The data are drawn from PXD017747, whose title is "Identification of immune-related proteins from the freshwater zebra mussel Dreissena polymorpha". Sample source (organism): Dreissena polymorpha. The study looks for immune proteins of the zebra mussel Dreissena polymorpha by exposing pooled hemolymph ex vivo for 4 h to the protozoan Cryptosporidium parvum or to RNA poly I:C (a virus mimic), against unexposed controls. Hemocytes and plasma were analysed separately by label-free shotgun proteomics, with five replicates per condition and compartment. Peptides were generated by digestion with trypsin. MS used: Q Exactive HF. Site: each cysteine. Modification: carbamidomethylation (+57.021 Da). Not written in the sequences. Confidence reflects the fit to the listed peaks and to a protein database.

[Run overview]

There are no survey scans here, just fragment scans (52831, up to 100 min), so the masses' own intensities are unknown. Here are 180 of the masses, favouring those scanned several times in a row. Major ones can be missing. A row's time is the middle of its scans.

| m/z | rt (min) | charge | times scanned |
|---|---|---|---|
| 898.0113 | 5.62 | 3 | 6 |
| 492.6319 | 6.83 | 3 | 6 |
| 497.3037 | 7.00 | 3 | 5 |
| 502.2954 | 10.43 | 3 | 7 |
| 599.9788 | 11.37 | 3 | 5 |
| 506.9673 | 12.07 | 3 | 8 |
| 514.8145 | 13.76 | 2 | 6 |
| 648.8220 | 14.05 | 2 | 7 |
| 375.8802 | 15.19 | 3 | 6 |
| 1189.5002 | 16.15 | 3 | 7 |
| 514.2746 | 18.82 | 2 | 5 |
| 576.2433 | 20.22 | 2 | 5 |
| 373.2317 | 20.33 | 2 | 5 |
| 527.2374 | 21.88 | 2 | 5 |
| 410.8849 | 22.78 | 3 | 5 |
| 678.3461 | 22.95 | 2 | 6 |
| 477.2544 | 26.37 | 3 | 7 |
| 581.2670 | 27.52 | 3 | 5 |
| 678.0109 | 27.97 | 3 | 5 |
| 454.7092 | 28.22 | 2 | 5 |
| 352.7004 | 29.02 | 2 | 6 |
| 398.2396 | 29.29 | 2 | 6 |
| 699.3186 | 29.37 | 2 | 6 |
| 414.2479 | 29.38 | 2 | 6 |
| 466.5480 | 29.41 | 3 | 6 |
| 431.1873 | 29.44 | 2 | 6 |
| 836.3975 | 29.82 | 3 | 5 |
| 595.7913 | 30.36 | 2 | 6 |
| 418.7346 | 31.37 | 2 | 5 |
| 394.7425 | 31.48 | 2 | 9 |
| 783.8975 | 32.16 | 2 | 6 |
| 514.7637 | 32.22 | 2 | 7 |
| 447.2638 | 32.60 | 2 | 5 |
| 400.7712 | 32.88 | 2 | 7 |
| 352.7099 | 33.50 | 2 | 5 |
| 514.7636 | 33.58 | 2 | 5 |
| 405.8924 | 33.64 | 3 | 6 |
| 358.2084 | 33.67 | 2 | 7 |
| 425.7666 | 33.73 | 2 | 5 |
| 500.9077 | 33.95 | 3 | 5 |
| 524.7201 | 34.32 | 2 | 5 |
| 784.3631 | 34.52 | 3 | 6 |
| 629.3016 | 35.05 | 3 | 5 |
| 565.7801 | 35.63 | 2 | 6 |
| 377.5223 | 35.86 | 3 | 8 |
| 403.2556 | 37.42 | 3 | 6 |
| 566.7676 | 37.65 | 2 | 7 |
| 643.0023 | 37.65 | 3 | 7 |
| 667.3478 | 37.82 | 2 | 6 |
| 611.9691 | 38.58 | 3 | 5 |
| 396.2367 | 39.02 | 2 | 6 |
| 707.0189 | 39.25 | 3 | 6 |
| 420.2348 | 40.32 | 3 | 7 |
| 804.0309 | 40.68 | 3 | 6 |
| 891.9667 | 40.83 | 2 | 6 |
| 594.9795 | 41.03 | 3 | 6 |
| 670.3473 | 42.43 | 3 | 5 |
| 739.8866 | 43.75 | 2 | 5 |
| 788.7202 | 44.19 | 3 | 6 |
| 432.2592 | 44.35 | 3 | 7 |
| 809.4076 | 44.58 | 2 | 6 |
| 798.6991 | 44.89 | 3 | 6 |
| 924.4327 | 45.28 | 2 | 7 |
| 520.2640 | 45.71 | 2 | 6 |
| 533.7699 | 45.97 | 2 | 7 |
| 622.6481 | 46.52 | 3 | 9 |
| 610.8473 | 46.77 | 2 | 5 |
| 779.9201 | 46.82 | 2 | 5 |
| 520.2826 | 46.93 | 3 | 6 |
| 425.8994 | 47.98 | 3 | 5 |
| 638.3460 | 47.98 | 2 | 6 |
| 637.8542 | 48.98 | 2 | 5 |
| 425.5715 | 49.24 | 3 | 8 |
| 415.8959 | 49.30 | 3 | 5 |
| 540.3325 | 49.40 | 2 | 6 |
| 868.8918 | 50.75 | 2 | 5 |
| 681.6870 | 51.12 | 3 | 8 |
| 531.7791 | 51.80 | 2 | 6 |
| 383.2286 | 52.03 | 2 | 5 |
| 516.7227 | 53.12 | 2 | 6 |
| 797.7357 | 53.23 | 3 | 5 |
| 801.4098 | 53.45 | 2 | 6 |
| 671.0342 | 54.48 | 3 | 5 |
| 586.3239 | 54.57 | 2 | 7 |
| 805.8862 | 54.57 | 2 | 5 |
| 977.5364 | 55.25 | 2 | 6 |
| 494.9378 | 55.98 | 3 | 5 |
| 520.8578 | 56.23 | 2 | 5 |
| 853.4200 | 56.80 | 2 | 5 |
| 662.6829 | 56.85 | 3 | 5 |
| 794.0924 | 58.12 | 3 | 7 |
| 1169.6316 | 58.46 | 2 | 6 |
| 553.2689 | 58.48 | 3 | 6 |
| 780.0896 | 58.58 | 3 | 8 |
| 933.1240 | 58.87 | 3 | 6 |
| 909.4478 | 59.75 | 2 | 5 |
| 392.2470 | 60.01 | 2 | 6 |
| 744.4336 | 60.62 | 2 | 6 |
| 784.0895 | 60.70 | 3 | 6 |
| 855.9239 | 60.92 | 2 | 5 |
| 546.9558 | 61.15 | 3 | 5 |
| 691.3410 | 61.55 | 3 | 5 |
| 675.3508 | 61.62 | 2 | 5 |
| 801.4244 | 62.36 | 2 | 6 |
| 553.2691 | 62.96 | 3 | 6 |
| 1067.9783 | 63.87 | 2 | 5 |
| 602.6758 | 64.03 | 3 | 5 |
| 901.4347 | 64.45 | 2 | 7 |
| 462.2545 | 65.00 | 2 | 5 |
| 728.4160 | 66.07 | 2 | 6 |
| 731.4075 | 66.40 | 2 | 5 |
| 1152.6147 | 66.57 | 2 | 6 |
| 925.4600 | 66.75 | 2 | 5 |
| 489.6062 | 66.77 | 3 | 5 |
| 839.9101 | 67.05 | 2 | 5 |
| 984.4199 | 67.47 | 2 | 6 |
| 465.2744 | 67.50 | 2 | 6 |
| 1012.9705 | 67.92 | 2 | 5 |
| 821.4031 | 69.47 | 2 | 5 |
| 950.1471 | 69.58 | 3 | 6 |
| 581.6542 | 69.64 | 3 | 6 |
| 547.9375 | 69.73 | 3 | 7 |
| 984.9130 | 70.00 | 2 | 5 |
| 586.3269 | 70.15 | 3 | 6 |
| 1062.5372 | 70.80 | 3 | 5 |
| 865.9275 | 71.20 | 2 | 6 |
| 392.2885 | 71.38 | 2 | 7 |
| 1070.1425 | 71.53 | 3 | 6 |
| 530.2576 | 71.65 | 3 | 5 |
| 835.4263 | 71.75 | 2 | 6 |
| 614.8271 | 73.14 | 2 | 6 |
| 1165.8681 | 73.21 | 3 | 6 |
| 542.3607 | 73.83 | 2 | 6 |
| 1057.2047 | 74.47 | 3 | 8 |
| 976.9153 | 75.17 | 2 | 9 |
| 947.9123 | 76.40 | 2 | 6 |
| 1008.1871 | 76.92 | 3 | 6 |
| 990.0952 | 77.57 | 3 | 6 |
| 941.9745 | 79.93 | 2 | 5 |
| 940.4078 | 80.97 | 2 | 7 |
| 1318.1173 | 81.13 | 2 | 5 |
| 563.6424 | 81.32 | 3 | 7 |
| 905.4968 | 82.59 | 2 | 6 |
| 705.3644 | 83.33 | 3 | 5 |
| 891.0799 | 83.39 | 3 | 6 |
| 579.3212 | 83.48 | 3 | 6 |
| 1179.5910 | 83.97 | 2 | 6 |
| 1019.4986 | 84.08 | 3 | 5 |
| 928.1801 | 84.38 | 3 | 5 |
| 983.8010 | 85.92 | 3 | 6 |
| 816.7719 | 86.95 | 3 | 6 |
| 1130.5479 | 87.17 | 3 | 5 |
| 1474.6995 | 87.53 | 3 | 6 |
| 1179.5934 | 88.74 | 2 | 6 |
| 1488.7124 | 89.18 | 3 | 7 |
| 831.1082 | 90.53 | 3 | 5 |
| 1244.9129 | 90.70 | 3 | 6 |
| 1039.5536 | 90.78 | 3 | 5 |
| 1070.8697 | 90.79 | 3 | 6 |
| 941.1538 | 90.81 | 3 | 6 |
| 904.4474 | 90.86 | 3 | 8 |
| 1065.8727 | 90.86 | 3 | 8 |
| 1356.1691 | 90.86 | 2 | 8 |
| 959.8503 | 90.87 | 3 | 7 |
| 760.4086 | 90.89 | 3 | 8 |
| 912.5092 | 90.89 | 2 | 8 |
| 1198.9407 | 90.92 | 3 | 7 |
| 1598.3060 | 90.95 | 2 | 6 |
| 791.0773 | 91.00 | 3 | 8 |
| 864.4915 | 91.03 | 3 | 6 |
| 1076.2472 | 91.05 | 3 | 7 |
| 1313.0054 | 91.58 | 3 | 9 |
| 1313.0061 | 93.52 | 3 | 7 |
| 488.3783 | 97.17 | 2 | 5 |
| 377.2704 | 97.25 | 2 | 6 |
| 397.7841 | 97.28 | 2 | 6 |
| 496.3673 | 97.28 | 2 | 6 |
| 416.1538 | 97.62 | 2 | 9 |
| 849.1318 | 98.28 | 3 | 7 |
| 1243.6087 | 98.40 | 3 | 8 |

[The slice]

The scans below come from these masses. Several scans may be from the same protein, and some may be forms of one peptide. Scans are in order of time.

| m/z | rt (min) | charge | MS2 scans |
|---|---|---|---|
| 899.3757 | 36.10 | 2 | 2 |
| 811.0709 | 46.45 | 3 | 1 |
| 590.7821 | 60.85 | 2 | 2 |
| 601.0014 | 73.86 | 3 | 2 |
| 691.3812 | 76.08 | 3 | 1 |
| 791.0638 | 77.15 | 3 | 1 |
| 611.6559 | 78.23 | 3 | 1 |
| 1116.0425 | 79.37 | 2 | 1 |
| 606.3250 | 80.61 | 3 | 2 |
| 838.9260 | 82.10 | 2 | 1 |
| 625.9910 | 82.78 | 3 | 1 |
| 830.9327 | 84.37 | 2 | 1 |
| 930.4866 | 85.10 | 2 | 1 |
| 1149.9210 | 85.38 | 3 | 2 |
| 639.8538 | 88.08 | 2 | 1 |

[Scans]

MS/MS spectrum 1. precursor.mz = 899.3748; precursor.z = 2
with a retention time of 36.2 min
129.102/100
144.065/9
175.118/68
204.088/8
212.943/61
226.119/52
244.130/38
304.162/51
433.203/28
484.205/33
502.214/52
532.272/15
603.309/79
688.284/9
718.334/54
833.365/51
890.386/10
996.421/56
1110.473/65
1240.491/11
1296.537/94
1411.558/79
Peak labels: y1 +R (175.118), y2 +E (304.162), y3 +E (433.203), y4 +V (532.272), y5 +A (603.309), y6 +D (718.334), y7 +D (833.365), y8 +Y (996.421), y9 +N (1110.473), y11 +GE (1296.537), y12 +D (1411.558), b1 +(ac)-T (144.065), b4 +DKD (502.214), b6 +GE (688.284), b4-H2O (484.205), internal DK (244.130)
Ranked matches:
1. (ac)-TDKDGENYDDAVEER (secure, 99%)

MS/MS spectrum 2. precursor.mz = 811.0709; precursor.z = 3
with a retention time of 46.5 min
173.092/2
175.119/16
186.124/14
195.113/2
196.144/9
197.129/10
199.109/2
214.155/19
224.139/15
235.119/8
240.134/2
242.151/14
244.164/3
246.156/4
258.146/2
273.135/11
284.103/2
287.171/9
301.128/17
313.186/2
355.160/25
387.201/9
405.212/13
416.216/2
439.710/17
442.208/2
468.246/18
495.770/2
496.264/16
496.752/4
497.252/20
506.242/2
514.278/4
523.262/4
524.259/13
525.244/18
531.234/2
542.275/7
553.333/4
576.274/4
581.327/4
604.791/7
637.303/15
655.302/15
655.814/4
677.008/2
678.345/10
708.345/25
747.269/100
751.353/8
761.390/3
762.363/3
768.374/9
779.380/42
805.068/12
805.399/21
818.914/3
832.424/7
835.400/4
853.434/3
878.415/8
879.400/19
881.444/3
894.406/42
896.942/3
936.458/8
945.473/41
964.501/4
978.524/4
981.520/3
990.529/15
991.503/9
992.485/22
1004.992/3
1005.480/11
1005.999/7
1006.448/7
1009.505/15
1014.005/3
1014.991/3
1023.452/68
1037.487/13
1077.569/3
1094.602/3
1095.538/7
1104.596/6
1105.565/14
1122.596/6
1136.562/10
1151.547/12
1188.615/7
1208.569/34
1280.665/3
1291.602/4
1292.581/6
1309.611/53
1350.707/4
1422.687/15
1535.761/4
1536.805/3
Peak labels: y1 +R (175.119), y2 +A (246.156), y4 +NY (523.262), y5 +N (637.303), y6 +A (708.345), y7 +A (779.380), y8 +D (894.406), y9 +E (1023.452), y10 +K (1151.547), y10^2 (576.274), y11 +G (1208.569), y11^2 (604.791), y12 +T (1309.611), y12^2 (655.302), y13 +I (1422.687), y14 +L (1535.761), y15^2 +Q (832.424), y16^2 +E (896.942), y17^2 +P (945.473), y18^2 +H (1014.005), y19^2 +Y (1095.538), b2 +QL (242.151), b3 +Y (405.212), b4 +H (542.275), b6 +PE (768.374), b8 +QL (1009.505), b9 +I (1122.596), b11 +TG (1280.665), y4-NH3 (506.242), y7-NH3 (762.363), y12-H2O (1291.602), y12-NH3 (1292.581), y17-H2O^2 (936.458), y18-H2O^2 (1004.992), y18-NH3^2 (1005.480), b2-H2O (224.139), b3-H2O (387.201), b4-H2O (524.259), b4-NH3 (525.244), b6-NH3 (751.353), b7-H2O (878.415), b7-NH3 (879.400), b7-H2O^2 (439.710), b8-H2O (991.503), b8-NH3 (992.485), b8-NH3^2 (496.752), b9-H2O (1104.596), b9-NH3 (1105.565), b15-H2O^2 (853.434), a2 (214.155), a4 (514.278), a8 (981.520), a9 (1094.602), parent-H2O^3 (805.068), parent-NH3^3 (805.399), internal GK (186.124), internal HP (235.119), internal KE-H2O (240.134), internal KE (258.146), internal YH-CO (273.135), internal TGK (287.171), internal YH (301.128), internal PEQ (355.160), internal TGKE (416.216), internal PEQL (468.246), internal PEQLI (581.327)
Ranked matches:
1. QLYHPEQLITGKEDAANNYAR (secure, 99%)

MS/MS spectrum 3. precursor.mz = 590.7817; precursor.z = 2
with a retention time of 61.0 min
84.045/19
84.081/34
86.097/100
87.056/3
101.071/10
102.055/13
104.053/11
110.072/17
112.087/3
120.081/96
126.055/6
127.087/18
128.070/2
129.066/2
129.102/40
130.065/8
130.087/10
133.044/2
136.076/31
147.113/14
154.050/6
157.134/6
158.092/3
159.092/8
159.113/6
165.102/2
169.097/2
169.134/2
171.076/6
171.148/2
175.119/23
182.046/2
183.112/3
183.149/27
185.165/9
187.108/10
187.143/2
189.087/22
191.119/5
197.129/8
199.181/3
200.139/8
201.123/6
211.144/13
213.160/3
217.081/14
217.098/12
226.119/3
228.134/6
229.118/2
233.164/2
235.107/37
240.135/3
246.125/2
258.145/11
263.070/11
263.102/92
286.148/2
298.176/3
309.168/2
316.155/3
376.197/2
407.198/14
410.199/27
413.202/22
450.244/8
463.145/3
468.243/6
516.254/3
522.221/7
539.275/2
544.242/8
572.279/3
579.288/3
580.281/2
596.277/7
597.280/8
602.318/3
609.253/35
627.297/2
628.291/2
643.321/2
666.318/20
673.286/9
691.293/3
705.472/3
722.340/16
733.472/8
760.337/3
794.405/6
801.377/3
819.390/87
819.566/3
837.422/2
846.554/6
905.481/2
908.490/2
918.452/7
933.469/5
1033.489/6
Peak labels: y1 +K (147.113), y3 +ME (407.198), y4 +D (522.221), y5 +S (609.253), y6 +I (722.340), y7 +P (819.390), y7^2 (410.199), y8 +V (918.452), y9 +D (1033.489), b2 +FD (263.102), y1-H2O (129.102), y1-NH3 (130.087), y2-H2O (258.145), y7-H2O (801.377), a2 (235.107), internal VP-CO (169.134), internal IS-H2O (183.112), internal PI-CO (183.149), internal VP (197.129), internal IS (201.123), internal PI (211.144), internal PIS (298.176), internal PISD (413.202), internal PISDM (544.242), internal PISDME (673.286), immonium E-H2O (84.045), immonium K-NH3 (84.081), immonium L/I (86.097), immonium E (102.055), immonium M (104.053), immonium F (120.081)
Ranked matches:
1. FDVPISDMEK (secure, 99%)

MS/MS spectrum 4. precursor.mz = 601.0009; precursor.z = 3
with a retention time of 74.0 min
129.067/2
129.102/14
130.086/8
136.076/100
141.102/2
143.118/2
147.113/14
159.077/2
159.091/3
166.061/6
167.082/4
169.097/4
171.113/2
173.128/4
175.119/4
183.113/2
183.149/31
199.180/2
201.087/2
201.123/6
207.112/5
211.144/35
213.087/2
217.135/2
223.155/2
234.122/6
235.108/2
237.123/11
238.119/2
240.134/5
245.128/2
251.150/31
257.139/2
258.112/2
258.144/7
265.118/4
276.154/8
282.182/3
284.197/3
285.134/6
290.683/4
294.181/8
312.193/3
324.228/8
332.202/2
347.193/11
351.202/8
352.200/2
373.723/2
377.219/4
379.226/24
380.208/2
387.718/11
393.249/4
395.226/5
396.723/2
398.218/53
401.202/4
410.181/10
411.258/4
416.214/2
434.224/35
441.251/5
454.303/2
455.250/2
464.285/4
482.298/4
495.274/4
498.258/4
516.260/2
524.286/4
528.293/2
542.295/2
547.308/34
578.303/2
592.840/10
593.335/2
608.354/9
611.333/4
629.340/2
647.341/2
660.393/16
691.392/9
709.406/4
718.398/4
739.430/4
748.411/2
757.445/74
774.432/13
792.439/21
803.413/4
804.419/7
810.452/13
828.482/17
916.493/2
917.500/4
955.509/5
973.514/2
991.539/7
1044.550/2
Peak labels: y1 +K (147.113), y2 +E (276.154), y3 +A (347.193), y4 +S (434.224), y5 +I (547.308), y6 +L (660.393), y7 +P (757.445), y7^2 (379.226), y8 +A (828.482), y9 +Y (991.539), b2 +IH (251.150), b3 +F (398.218), b4 +P (495.274), b5 +L (608.354), b6 +T (709.406), b7 +T (810.452), b8 +Y (973.514), b9 +A (1044.550), y1-H2O (129.102), y1-NH3 (130.086), y2-H2O (258.144), y4-H2O (416.214), y7-H2O (739.430), b3-H2O (380.208), b6-H2O (691.392), b7-H2O (792.439), b7-H2O^2 (396.723), b8-H2O (955.509), a2 (223.155), internal AP-CO (141.102), internal SA (159.077), internal AP (169.097), internal IS-CO (173.128), internal IS-H2O (183.113), internal PL-CO (183.149), internal AE (201.087), internal IS (201.123), internal YA-CO (207.112), internal PL (211.144), internal FP-CO (217.135), internal YA (235.108), internal TY-CO (237.123), internal FP (245.128), internal HF-CO (257.139), internal TY (265.118), internal APL (282.182), internal HF (285.134), internal PLT-H2O (294.181), internal PLT (312.193), internal PLI (324.228), internal ISAE (401.202), internal PLIS (411.258), internal PLISA (482.298), internal PLTTYA (647.341), immonium Y (136.076)
Ranked matches:
1. IHFPLTTYAPLISAEK (secure, 99%)

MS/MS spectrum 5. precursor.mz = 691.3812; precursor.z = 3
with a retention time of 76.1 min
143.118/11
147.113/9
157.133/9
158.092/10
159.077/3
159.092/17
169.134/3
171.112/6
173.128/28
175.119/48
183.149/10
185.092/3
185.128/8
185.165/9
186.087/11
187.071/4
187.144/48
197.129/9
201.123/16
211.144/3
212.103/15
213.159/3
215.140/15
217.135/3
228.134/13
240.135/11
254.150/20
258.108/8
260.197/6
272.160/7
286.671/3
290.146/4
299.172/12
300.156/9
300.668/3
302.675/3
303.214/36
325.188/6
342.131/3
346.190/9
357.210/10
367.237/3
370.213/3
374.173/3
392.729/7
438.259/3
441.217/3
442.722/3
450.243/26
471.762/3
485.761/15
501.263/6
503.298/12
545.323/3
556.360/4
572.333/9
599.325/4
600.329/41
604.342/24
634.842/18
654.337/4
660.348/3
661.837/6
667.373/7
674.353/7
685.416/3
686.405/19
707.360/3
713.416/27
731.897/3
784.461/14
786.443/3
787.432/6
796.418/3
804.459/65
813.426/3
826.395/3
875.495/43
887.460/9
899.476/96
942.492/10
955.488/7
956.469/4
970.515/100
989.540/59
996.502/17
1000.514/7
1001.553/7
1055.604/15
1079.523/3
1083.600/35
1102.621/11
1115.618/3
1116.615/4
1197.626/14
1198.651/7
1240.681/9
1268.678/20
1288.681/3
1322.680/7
Peak labels: y1 +R (175.119), y2 +K (303.214), y4 +AE (503.298), y5 +T (604.342), y5^2 (302.675), y6^2 +S (346.190), y7 +I (804.459), y8 +A (875.495), y9 +N (989.540), y10 +L (1102.621), y12 +DA (1288.681), y15^2 +VLA (786.443), b4 (501.263), b5 +V (600.329), b5^2 (300.668), b6 +L (713.416), b6^2 (357.210), b7^2 +A (392.729), b8 +D (899.476), b8^2 (450.243), b9 +A (970.515), b9^2 (485.761), b10 +L (1083.600), b11^2 +N (599.325), b12 +A (1268.678), b12^2 (634.842), y1-NH3 (158.092), y6-NH3 (674.353), y7-NH3 (787.432), a5 (572.333), a6 (685.416), a10 (1055.604), a12 (1240.681), internal LA-CO (157.133), internal AD-CO (159.077), internal IS-CO (173.128), internal LA (185.128), internal VL-CO (185.165), internal NA (186.087), internal AD (187.071), internal IS (201.123), internal VL (213.159), internal LN (228.134), internal AIS-H2O (254.150), internal ADA (258.108), internal AIS (272.160), internal ALN (299.172), internal LAD (300.156)
Ranked matches:
1. VRMNVLADALNAISTAEKR (secure, 99%)

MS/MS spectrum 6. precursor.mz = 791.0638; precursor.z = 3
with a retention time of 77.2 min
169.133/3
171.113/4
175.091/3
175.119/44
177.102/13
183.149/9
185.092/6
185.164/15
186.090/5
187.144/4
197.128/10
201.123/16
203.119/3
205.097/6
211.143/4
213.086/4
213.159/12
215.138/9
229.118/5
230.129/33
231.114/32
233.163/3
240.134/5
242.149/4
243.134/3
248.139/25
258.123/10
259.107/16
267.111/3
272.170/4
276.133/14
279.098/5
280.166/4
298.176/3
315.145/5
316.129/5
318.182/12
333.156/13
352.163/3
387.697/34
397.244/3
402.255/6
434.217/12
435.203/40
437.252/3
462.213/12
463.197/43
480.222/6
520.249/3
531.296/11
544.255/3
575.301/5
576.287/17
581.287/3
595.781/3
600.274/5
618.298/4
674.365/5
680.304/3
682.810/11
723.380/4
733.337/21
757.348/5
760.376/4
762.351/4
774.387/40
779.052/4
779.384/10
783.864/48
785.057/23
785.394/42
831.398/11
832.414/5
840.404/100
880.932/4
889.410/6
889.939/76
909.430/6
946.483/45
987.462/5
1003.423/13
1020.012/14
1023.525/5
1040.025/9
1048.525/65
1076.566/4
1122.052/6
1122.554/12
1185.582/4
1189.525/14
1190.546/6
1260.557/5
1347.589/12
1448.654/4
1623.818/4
Peak labels: y1 +R (175.119), y3 +AR (402.255), y4 +E (531.296), y6 +NE (774.387), y6^2 (387.697), y7 +D (889.410), y10 +GIM (1190.546), y10^2 (595.781), y12^2 +SS (682.810), y13^2 +T (733.337), y14^2 +T (783.864), y15^2 +L (840.404), y16^2 +V (889.939), y17^2 +L (946.483), y18^2 +F (1020.012), y19^2 +G (1048.525), y20^2 +F (1122.052), b2 +QF (276.133), b3 +G (333.156), b4 +F (480.222), y6-NH3 (757.348), y8-NH3 (1003.423), y11-NH3 (1260.557), y12-NH3 (1347.589), y13-NH3 (1448.654), y15-H2O^2 (831.398), y16-H2O^2 (880.932), y19-NH3^2 (1040.025), b2-H2O (258.123), b2-NH3 (259.107), b3-H2O (315.145), b3-NH3 (316.129), b4-H2O (462.213), b4-NH3 (463.197), b5-H2O (575.301), b5-NH3 (576.287), b6-H2O (674.365), b10-H2O (1076.566), a2 (248.139), parent-H2O^3 (785.057), parent-NH3^3 (785.394), internal GI (171.113), internal FG-CO (177.102), internal LV-CO (185.164), internal LT-CO (187.144), internal LT-H2O (197.128), internal FG (205.097), internal LV (213.159), internal LT (215.138), internal GFL (318.182), internal FGF (352.163), y20^2 isotope (1122.554)
Ranked matches:
1. QFGFLVLTTSSGIMDNEEARR (secure, 99%)

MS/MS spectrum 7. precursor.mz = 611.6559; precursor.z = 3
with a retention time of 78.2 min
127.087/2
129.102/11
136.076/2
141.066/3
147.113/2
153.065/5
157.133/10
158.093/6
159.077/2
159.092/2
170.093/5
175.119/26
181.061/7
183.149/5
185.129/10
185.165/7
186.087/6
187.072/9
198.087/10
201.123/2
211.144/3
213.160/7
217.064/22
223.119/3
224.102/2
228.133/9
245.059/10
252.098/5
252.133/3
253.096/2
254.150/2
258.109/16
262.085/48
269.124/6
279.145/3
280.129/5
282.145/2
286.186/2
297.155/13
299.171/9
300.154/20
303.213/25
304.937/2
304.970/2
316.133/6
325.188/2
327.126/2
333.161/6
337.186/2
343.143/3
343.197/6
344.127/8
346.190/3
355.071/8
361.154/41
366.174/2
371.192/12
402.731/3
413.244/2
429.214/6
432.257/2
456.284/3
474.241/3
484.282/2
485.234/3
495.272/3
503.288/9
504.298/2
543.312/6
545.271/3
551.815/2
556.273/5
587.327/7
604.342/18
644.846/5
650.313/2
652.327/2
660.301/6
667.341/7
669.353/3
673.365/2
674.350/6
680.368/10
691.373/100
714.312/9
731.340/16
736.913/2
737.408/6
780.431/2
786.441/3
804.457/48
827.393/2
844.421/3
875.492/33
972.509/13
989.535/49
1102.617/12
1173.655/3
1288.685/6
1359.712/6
Relative to scan 5, this peptide measures about 239.18 Da lighter. The peaks in common include that scan's y5, y6^2, y7, y8, y9, y10, y12 and y15^2. Shifted by that mass: that scan's b4 to 262.085 (b2 here), b5 to 361.154 (b3 here), b6 to 474.241 (b4 here), b8 to 660.301 (b6 here), b9 to 731.340 (b7 here).
Peak labels: y1 +R (175.119), y2 +K (303.213), y3 +E (432.257), y4 +A (503.288), y5 +T (604.342), y6 +S (691.373), y6^2 (346.190), y7 +I (804.457), y7^2 (402.731), y8 +A (875.492), y9 +N (989.535), y9^2 (495.272), y10 +L (1102.617), y10^2 (551.815), y11 +A (1173.655), y11^2 (587.327), y12 +D (1288.685), y12^2 (644.846), y13 +A (1359.712), y13^2 (680.368), y14^2 +L (736.913), y15^2 +V (786.441), b2 +M(ox)N (262.085), b3 +V (361.154), b4 +L (474.241), b5 +A (545.271), b6 +D (660.301), b7 +A (731.340), b8 +L (844.421), y1-NH3 (158.093), y2-NH3 (286.186), y6-H2O (673.365), y6-NH3 (674.350), y6-H2O^2 (337.186), y9-NH3 (972.509), b2-CH4SO (198.087), b2-NH3 (245.059), b3-CH4SO (297.155), b3-H2O (343.143), b3-NH3 (344.127), b7-CH4SO (667.341), b7-NH3 (714.312), b8-NH3 (827.393), a3 (333.161), internal LA-CO (157.133), internal AD-CO (159.077), internal LA (185.129), internal VL-CO (185.165), internal NA (186.087), internal AD (187.072), internal IS (201.123), internal VL (213.160), internal LN (228.133), internal ADA (258.109), internal ALN (299.171), internal LAD (300.154), internal LADA (371.192)
Ranked matches:
1. M(ox)NVLADALNAISTAEKR (secure, 99%)

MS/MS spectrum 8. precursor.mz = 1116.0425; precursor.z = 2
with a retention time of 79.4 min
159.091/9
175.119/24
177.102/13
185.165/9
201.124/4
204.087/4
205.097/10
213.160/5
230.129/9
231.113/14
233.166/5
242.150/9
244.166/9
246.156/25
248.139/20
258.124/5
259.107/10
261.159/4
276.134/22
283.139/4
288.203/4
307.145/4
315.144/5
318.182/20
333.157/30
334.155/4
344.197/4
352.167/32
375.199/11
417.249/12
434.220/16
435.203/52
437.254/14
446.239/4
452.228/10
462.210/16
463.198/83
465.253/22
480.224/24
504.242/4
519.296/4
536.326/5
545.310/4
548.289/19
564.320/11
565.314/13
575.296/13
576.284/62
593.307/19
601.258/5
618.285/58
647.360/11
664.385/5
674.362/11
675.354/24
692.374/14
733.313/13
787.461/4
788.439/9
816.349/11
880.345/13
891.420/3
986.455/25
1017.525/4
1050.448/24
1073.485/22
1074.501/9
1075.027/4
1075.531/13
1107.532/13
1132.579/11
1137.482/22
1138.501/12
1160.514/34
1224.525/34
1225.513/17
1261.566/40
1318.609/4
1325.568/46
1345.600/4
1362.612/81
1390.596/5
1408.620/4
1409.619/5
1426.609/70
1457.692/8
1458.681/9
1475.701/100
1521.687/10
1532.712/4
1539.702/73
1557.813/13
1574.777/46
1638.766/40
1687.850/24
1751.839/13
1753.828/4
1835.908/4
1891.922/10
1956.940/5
Compared with scan 6, this peptide measures about 140.10 Da lighter. The peaks in common include scan 6's b2, b3, b4 and y1. Shifted by that mass: scan 6's y10 to 1050.448 (y9 here).
Peak labels: y1 +R (175.119), y2 +A (246.156), y3 +E (375.199), y4 +E (504.242), y5 +N (618.285), y6 +D (733.313), y7 +M(ox) (880.345), y9 +GI (1050.448), y10 +S (1137.482), y11 +S (1224.525), y12 +T (1325.568), y13 +T (1426.609), y14 +L (1539.702), y15 +V (1638.766), y16 +L (1751.839), b2 +QF (276.134), b3 +G (333.157), b4 +F (480.224), b5 +L (593.307), b6 +V (692.374), y5-NH3 (601.258), y7-CH4SO (816.349), y9-CH4SO (986.455), y10-CH4SO (1073.485), y11-CH4SO (1160.514), y12-CH4SO (1261.566), y13-CH4SO (1362.612), y13-H2O (1408.620), y14-CH4SO (1475.701), y14-H2O (1521.687), y15-CH4SO (1574.777), y16-CH4SO (1687.850), b2-H2O (258.124), b2-NH3 (259.107), b3-H2O (315.144), b4-H2O (462.210), b4-NH3 (463.198), b5-H2O (575.296), b5-NH3 (576.284), b6-H2O (674.362), b6-NH3 (675.354), b7-H2O (787.461), b7-NH3 (788.439), a2 (248.139), a4 (452.228), a5 (565.314), a6 (664.385), parent-NH3^2 (1107.532), internal FG-CO (177.102), internal LV-CO (185.165), internal FG (205.097), internal LV (213.160), internal FL-CO (233.166), internal FL (261.159), internal GFL (318.182), internal FGF (352.167), internal GFLV (417.249), internal FGFL (465.253), y13-H2O isotope (1409.619)
Ranked matches:
1. QFGFLVLTTSSGIM(ox)DNEEAR (probable, 90%)

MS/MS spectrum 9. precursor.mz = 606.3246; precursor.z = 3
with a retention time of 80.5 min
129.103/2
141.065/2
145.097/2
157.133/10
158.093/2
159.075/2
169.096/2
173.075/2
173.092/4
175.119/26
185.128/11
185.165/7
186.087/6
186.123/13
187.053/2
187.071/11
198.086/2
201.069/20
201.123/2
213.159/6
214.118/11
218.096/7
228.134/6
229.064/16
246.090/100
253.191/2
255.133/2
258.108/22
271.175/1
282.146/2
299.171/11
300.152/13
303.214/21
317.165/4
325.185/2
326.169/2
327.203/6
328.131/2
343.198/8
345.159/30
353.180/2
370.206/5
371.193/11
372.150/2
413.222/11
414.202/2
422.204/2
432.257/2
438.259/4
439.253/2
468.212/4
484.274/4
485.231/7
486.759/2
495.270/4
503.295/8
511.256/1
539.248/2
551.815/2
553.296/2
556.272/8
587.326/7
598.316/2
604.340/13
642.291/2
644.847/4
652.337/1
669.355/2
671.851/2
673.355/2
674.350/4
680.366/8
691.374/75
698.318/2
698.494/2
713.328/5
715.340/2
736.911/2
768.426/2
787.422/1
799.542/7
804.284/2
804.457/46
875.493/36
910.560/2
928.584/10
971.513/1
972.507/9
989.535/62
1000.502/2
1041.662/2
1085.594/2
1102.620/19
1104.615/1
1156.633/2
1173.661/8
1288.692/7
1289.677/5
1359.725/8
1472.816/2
Relative to scan 7, the neutral mass is about 15.99 Da lighter. The peaks in common include scan 7's y10^2, y11, y11^2, y12, y12^2, y13, y13^2 and y14^2. Moved by the same mass: that scan's b2 to 246.090, b3 to 345.159, b7 to 715.340.
Peak labels: y1 +R (175.119), y2 +K (303.214), y3 +E (432.257), y4 +A (503.295), y5 +T (604.340), y6 +S (691.374), y7 +I (804.457), y8 +A (875.493), y9 +N (989.535), y9^2 (495.270), y10 +L (1102.620), y10^2 (551.815), y11 +A (1173.661), y11^2 (587.326), y12 +D (1288.692), y12^2 (644.847), y13 +A (1359.725), y13^2 (680.366), y14 +L (1472.816), y14^2 (736.911), b2 +MN (246.090), b3 +V (345.159), b7 (715.340), y1-NH3 (158.093), y6-H2O (673.355), y6-NH3 (674.350), y7-NH3 (787.422), y9-NH3 (972.507), y9-NH3^2 (486.759), y10-NH3 (1085.594), y11-NH3 (1156.633), y13-NH3^2 (671.851), b2-NH3 (229.064), b3-NH3 (328.131), b7-NH3 (698.318), a2 (218.096), a3 (317.165), internal TA-CO (145.097), internal LA-CO (157.133), internal AD-CO (159.075), internal TA (173.092), internal LA (185.128), internal VL-CO (185.165), internal NA (186.087), internal NV-CO (186.123), internal AD (187.071), internal IS (201.123), internal VL (213.159), internal NV (214.118), internal LN (228.134), internal ADA (258.108), internal ALN (299.171), internal NVL (327.203), internal ALNA (370.206), internal LADA (371.193)
Ranked matches:
1. MNVLADALNAISTAEKR (secure, 99%)

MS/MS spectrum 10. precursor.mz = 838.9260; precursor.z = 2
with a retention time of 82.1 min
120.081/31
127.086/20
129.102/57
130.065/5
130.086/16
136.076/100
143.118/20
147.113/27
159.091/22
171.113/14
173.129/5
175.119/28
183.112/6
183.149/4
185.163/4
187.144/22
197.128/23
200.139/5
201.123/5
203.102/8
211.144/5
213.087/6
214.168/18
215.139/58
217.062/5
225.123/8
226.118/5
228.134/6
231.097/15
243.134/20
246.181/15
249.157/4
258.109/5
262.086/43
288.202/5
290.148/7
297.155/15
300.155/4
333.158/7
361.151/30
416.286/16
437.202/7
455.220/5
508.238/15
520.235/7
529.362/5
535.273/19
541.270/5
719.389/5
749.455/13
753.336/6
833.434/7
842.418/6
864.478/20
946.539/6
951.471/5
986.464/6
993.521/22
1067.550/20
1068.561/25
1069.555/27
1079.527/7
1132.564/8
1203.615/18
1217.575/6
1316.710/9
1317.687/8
Relative to scan 7, this peptide measures about 156.11 Da lighter. Shared peaks include scan 7's b2 and b3. Moved by the same mass: scan 7's y6 to 535.273 (y5 here), y8 to 719.389 (y7 here), y9 to 833.434 (y8 here), y12 to 1132.564 (y11 here), y13 to 1203.615 (y12 here).
Peak labels: y1 +K (147.113), y5 (535.273), y7 +AI (719.389), y8 +N (833.434), y9 +L (946.539), y11 +DA (1132.564), y12 +A (1203.615), y13 +L (1316.710), b2 +M(ox)N (262.086), b3 +V (361.151), y1-H2O (129.102), y1-NH3 (130.086), b3-CH4SO (297.155), a3 (333.158)
Ranked matches:
1. M(ox)NVLADALNAISTAEK (probable, 90%)

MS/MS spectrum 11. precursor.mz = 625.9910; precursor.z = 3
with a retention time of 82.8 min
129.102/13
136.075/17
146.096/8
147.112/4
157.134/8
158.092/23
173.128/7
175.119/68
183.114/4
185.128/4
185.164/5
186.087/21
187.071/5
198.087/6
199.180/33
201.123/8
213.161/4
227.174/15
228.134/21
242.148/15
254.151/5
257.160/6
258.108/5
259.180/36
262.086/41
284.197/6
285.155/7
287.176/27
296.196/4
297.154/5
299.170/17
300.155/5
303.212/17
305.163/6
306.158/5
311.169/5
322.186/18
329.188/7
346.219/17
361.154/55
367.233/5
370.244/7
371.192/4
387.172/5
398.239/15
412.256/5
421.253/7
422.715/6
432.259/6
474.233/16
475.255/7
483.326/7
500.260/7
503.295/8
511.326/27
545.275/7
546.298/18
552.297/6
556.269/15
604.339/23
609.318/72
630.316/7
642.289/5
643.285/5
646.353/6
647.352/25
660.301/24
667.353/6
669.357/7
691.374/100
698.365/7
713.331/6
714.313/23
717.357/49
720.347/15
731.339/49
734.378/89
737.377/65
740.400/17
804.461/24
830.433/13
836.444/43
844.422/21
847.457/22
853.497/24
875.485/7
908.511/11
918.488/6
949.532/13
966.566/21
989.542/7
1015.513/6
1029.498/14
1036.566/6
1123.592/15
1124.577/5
Compared with scan 7, the neutral mass is about 43.01 Da heavier. Shared peaks include that scan's b2, b3, b4, b5, b6, b7, b8 and y1. Moved by the same mass: scan 7's y2 to 346.219, y4 to 546.298, y5 to 647.352, y6 to 734.378, y7 to 847.457.
Peak labels: y1 +R (175.119), y2 +K(carb) (346.219), y4 +AE (546.298), y5 +T (647.352), y6 +S (734.378), y7 +I (847.457), b2 +M(ox)N (262.086), b3 +V (361.154), b4 +L (474.233), b5 +A (545.275), b6 +D (660.301), b7 +A (731.339), b8 +L (844.422), b10 +NA (1029.498), y1-NH3 (158.092), y5-NH3 (630.316), y6-NH3 (717.357), y7-NH3 (830.433), y9-NH3 (1015.513), b2-CH4SO (198.087), b3-CH4SO (297.154), b6-H2O (642.289), b7-H2O (713.331), b7-NH3 (714.313), b11-H2O (1124.577), internal ADA (258.108), internal VLA (284.197), internal ALN (299.170), internal LAD (300.155), internal LADA (371.192), internal NVLA (398.239), internal LNAI (412.256)
Ranked matches:
1. M(ox)NVLADALNAISTAEK(carb)R (probable, 90%)

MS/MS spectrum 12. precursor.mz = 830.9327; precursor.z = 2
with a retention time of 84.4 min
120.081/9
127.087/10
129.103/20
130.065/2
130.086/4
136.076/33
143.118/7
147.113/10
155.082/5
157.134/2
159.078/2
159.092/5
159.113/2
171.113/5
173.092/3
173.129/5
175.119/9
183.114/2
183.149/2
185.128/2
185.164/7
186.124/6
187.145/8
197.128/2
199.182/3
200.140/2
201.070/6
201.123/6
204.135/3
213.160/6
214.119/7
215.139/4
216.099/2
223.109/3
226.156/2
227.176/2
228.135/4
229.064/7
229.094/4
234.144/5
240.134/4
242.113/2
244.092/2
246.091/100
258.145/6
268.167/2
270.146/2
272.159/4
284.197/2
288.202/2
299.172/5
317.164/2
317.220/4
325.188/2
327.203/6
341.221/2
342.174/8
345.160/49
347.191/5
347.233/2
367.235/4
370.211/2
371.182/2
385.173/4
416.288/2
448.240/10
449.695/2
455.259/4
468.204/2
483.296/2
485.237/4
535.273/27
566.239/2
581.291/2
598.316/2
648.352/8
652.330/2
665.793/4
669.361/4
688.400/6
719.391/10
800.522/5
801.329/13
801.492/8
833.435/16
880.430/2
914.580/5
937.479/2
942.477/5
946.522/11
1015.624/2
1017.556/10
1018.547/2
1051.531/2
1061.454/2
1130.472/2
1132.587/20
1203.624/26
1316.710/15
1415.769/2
Against scan 10, the neutral mass is about 15.99 Da lighter. Recurring here: scan 10's y1, y5, y7, y8, y9, y11, y12 and y13. Shifted by that mass: scan 10's b3 to 345.160.
Peak labels: y1 +K (147.113), y3 +AE (347.191), y4 +T (448.240), y5 +S (535.273), y6 +I (648.352), y7 +A (719.391), y8 +N (833.435), y9 +L (946.522), y10 +A (1017.556), y11 +D (1132.587), y12 +A (1203.624), y13 +L (1316.710), y14 +V (1415.769), b2 +MN (246.091), b3 +V (345.160), b9 (942.477), y1-H2O (129.103), y1-NH3 (130.086), y2-H2O (258.145), b2-NH3 (229.064), a3 (317.164), internal TA-H2O (155.082), internal LA-CO (157.134), internal TA (173.092), internal IS-CO (173.129), internal IS-H2O (183.114), internal LA (185.128), internal VL-CO (185.164), internal NV-CO (186.124), internal LN-CO (200.140), internal IS (201.123), internal VL (213.160), internal NV (214.119), internal LN (228.135), internal AIS (272.159), internal VLA (284.197), internal ALN (299.172), internal NVL (327.203), internal ALNA (370.211)
Ranked matches:
1. MNVLADALNAISTAEK (secure, 99%)

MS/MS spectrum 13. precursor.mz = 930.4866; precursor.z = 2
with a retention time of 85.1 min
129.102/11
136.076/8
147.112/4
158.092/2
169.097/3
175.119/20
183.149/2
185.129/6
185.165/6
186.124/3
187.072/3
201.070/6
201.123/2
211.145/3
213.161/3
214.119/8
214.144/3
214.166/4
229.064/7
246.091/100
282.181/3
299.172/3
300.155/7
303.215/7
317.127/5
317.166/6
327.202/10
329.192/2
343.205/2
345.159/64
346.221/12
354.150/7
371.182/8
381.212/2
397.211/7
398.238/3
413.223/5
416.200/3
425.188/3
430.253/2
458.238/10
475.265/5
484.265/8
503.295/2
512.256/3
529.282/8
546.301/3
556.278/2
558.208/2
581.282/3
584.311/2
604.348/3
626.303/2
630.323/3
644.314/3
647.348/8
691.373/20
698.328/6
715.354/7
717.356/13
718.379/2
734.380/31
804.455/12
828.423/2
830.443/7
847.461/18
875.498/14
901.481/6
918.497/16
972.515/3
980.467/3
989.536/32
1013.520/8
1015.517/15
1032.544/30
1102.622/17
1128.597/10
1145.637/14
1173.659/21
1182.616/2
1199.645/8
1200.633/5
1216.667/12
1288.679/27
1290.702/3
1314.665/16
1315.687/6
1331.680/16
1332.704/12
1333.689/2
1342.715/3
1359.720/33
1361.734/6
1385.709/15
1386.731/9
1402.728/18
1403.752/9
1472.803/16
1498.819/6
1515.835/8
Against scan 11, this peptide measures about 15.99 Da lighter. The peaks in common include that scan's y1, y2, y4, y5, y6 and y7. Shifted by that mass: scan 11's b2 to 246.091, b3 to 345.159, b4 to 458.238, b5 to 529.282, b6 to 644.314.
Peak labels: y1 +R (175.119), y2 +K(carb) (346.221), y3 +E (475.265), y4 +A (546.301), y5 +T (647.348), y6 +S (734.380), y7 +I (847.461), y8 +A (918.497), y9 +N (1032.544), y10 +L (1145.637), y11 +A (1216.667), y12 +D (1331.680), y13 +A (1402.728), y14 +L (1515.835), b2 +MN (246.091), b3 +V (345.159), b4 +L (458.238), b5 +A (529.282), b6 +D (644.314), b7 +A (715.354), b8 +L (828.423), b10 +NA (1013.520), b13 +IST (1314.665), b14 +A (1385.709), y1-NH3 (158.092), y2-NH3 (329.192), y5-NH3 (630.323), y6-NH3 (717.356), y7-NH3 (830.443), y8-NH3 (901.481), y9-NH3 (1015.517), y10-NH3 (1128.597), y11-NH3 (1199.645), b2-NH3 (229.064), b5-NH3 (512.256), b6-H2O (626.303), b7-NH3 (698.328), a3 (317.166), internal LA (185.129), internal VL-CO (185.165), internal NV-CO (186.124), internal AD (187.072), internal IS (201.123), internal VL (213.161), internal NV (214.119), internal ALN (299.172), internal LAD (300.155), internal NVL (327.202), internal NVLA (398.238)
Ranked matches:
1. MNVLADALNAISTAEK(carb)R (probable, 90%)

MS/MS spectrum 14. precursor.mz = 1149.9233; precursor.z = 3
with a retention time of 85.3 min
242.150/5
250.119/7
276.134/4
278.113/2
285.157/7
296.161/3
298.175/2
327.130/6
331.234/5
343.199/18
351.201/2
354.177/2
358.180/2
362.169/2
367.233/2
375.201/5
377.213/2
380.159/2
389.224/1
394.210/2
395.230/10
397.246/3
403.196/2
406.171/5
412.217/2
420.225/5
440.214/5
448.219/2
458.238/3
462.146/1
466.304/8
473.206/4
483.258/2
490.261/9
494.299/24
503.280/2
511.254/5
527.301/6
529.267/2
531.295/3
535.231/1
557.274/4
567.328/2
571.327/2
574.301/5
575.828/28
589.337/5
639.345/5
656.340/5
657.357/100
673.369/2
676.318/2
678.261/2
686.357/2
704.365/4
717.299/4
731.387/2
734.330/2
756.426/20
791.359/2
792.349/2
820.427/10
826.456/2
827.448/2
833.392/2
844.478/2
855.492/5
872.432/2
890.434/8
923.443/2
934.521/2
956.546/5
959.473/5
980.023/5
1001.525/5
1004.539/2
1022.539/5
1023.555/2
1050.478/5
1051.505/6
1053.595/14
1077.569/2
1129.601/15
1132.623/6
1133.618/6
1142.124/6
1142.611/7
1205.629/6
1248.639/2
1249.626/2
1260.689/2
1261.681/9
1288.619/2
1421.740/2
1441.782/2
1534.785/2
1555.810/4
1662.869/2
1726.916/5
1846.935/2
Peak labels: y3 +LAK (331.234), y5 +GD (503.280), y7 +PG (657.357), y8 +V (756.426), y9 +V (855.492), y10 +T (956.546), y11 +P (1053.595), y11^2 (527.301), y12^2 +P (575.828), y14 +YQ (1441.782), y15 +N (1555.810), b2 +QI (242.150), y7-H2O (639.345), y12-NH3 (1133.618), y13-H2O (1260.689), y13-NH3 (1261.681), internal NY-CO (250.119), internal QF (276.134), internal NY (278.113), internal GIN (285.157), internal PPT (296.161), internal PTV (298.175), internal PGGD (327.130), internal FVD (362.169), internal QFV (375.201), internal PPTV (395.230), internal PTVV (397.246), internal PTGF (403.196), internal NYQ (406.171), internal PGGDL (440.214), internal GINY (448.219), internal DWC (462.146), internal PPTVV (494.299), internal PGGDLA (511.254), internal PTGFK (531.295)
Ranked matches:
1. QIQFVDWCPTGFKIGINYQPPTVVPGGDLAK isolated at M+2 (outside chance, 35%)
2. QIQ(deam)FVDWCPTGFKIGINYQPPTVVPGGDLAK isolated at M+1 (outside chance, 25%)
3. QIQFVDWCPTGFKIGIN(deam)YQPPTVVPGGDLAK isolated at M+1 (outside chance, 20%)
4. Q(deam)IQFVDWCPTGFKIGINYQPPTVVPGGDLAK isolated at M+1 (outside chance, 5%)
Either deamidation, or the instrument picked a heavier isotope.

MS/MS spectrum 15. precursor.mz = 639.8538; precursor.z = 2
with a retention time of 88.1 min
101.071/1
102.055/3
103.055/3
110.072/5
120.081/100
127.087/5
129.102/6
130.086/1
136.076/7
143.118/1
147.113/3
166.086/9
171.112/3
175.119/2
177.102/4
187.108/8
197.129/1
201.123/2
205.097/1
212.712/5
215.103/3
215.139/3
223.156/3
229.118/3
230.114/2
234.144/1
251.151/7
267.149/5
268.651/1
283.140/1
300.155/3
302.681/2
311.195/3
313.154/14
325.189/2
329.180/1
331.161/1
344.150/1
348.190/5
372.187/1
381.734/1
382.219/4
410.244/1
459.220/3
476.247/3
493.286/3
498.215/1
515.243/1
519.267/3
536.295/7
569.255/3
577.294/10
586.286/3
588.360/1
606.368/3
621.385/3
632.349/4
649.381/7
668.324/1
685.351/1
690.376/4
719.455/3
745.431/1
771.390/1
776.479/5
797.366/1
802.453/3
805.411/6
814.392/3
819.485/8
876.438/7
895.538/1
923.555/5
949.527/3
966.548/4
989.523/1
Peak labels: y1 +F (166.086), y2 +F (313.154), b2 +HL (251.151), b5 +GGK(carb) (536.295), b5^2 (268.651), b6 +I (649.381), b6^2 (325.189), b7^2 +L (381.734), b8 +G (819.485), b8^2 (410.244), b9 +F (966.548), b5-NH3 (519.267), b6-NH3 (632.349), b7-NH3 (745.431), b8-NH3 (802.453), b9-NH3 (949.527), a2 (223.156), a6 (621.385), internal LG-CO (143.118), internal LG (171.112), internal GF-CO (177.102), internal GF (205.097), immonium H (110.072), immonium F (120.081)
Ranked matches:
1. HLGGK(carb)ILGFFF (probable, 90%)

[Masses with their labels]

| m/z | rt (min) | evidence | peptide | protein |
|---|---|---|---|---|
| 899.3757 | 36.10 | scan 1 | (ac)-TDKDGENYDDAVEER | Histone-binding protein RBBP4-like N-terminal domain-containing protein (A0A9D4CNW6) |
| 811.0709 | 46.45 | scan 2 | QLYHPEQLITGKEDAANNYAR | Tubulin alpha chain (A0A9D4HCW2) |
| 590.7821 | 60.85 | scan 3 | FDVPISDMEK | 40S ribosomal protein S15a (A0A9D4LNM8) |
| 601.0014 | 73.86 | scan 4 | IHFPLTTYAPLISAEK | Tubulin alpha chain (A0A9D4HCW2) |
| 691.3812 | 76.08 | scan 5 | VRMNVLADALNAISTAEKR | 40S ribosomal protein S15a (A0A9D4LNM8) |
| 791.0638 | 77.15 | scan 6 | QFGFLVLTTSSGIMDNEEARR | 40S ribosomal protein S15a (A0A9D4LNM8) |
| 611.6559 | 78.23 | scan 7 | M(ox)NVLADALNAISTAEKR | 40S ribosomal protein S15a (A0A9D4LNM8) |
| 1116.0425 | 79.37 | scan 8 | QFGFLVLTTSSGIM(ox)DNEEAR | 40S ribosomal protein S15a (A0A9D4LNM8) |
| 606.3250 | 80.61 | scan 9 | MNVLADALNAISTAEKR | 40S ribosomal protein S15a (A0A9D4LNM8) |
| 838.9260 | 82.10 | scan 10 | M(ox)NVLADALNAISTAEK | 40S ribosomal protein S15a (A0A9D4LNM8) |
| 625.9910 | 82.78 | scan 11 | M(ox)NVLADALNAISTAEK(carb)R | 40S ribosomal protein S15a (A0A9D4LNM8) |
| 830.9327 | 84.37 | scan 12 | MNVLADALNAISTAEK | 40S ribosomal protein S15a (A0A9D4LNM8) |
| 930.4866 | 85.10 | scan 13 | MNVLADALNAISTAEK(carb)R | 40S ribosomal protein S15a (A0A9D4LNM8) |
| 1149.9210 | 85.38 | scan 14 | QIQFVDWCPTGFKIGINYQPPTVVPGGDLAK isolated at M+2 (uncertain) | Tubulin alpha chain (A0A9D4HCW2) |
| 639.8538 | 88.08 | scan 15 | HLGGK(carb)ILGFFF | 40S ribosomal protein S15a (A0A9D4LNM8) |

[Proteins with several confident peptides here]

- Scans 2, 4 and 14: 3 peptides of Tubulin alpha chain (DPMN_057971, A0A9D4HCW2). These scans cover residues 86-106, 266-281 and 341-371 of its 453 residues.
- Scans 3, 5, 6, 7, 8, 9, 10, 11, 12, 13 and 15: 7 peptides of 40S ribosomal protein S15a (DPMN_024297, A0A9D4LNM8). These scans cover residues 2-20, 79-88, 98-118 and 120-130 of its 130 residues.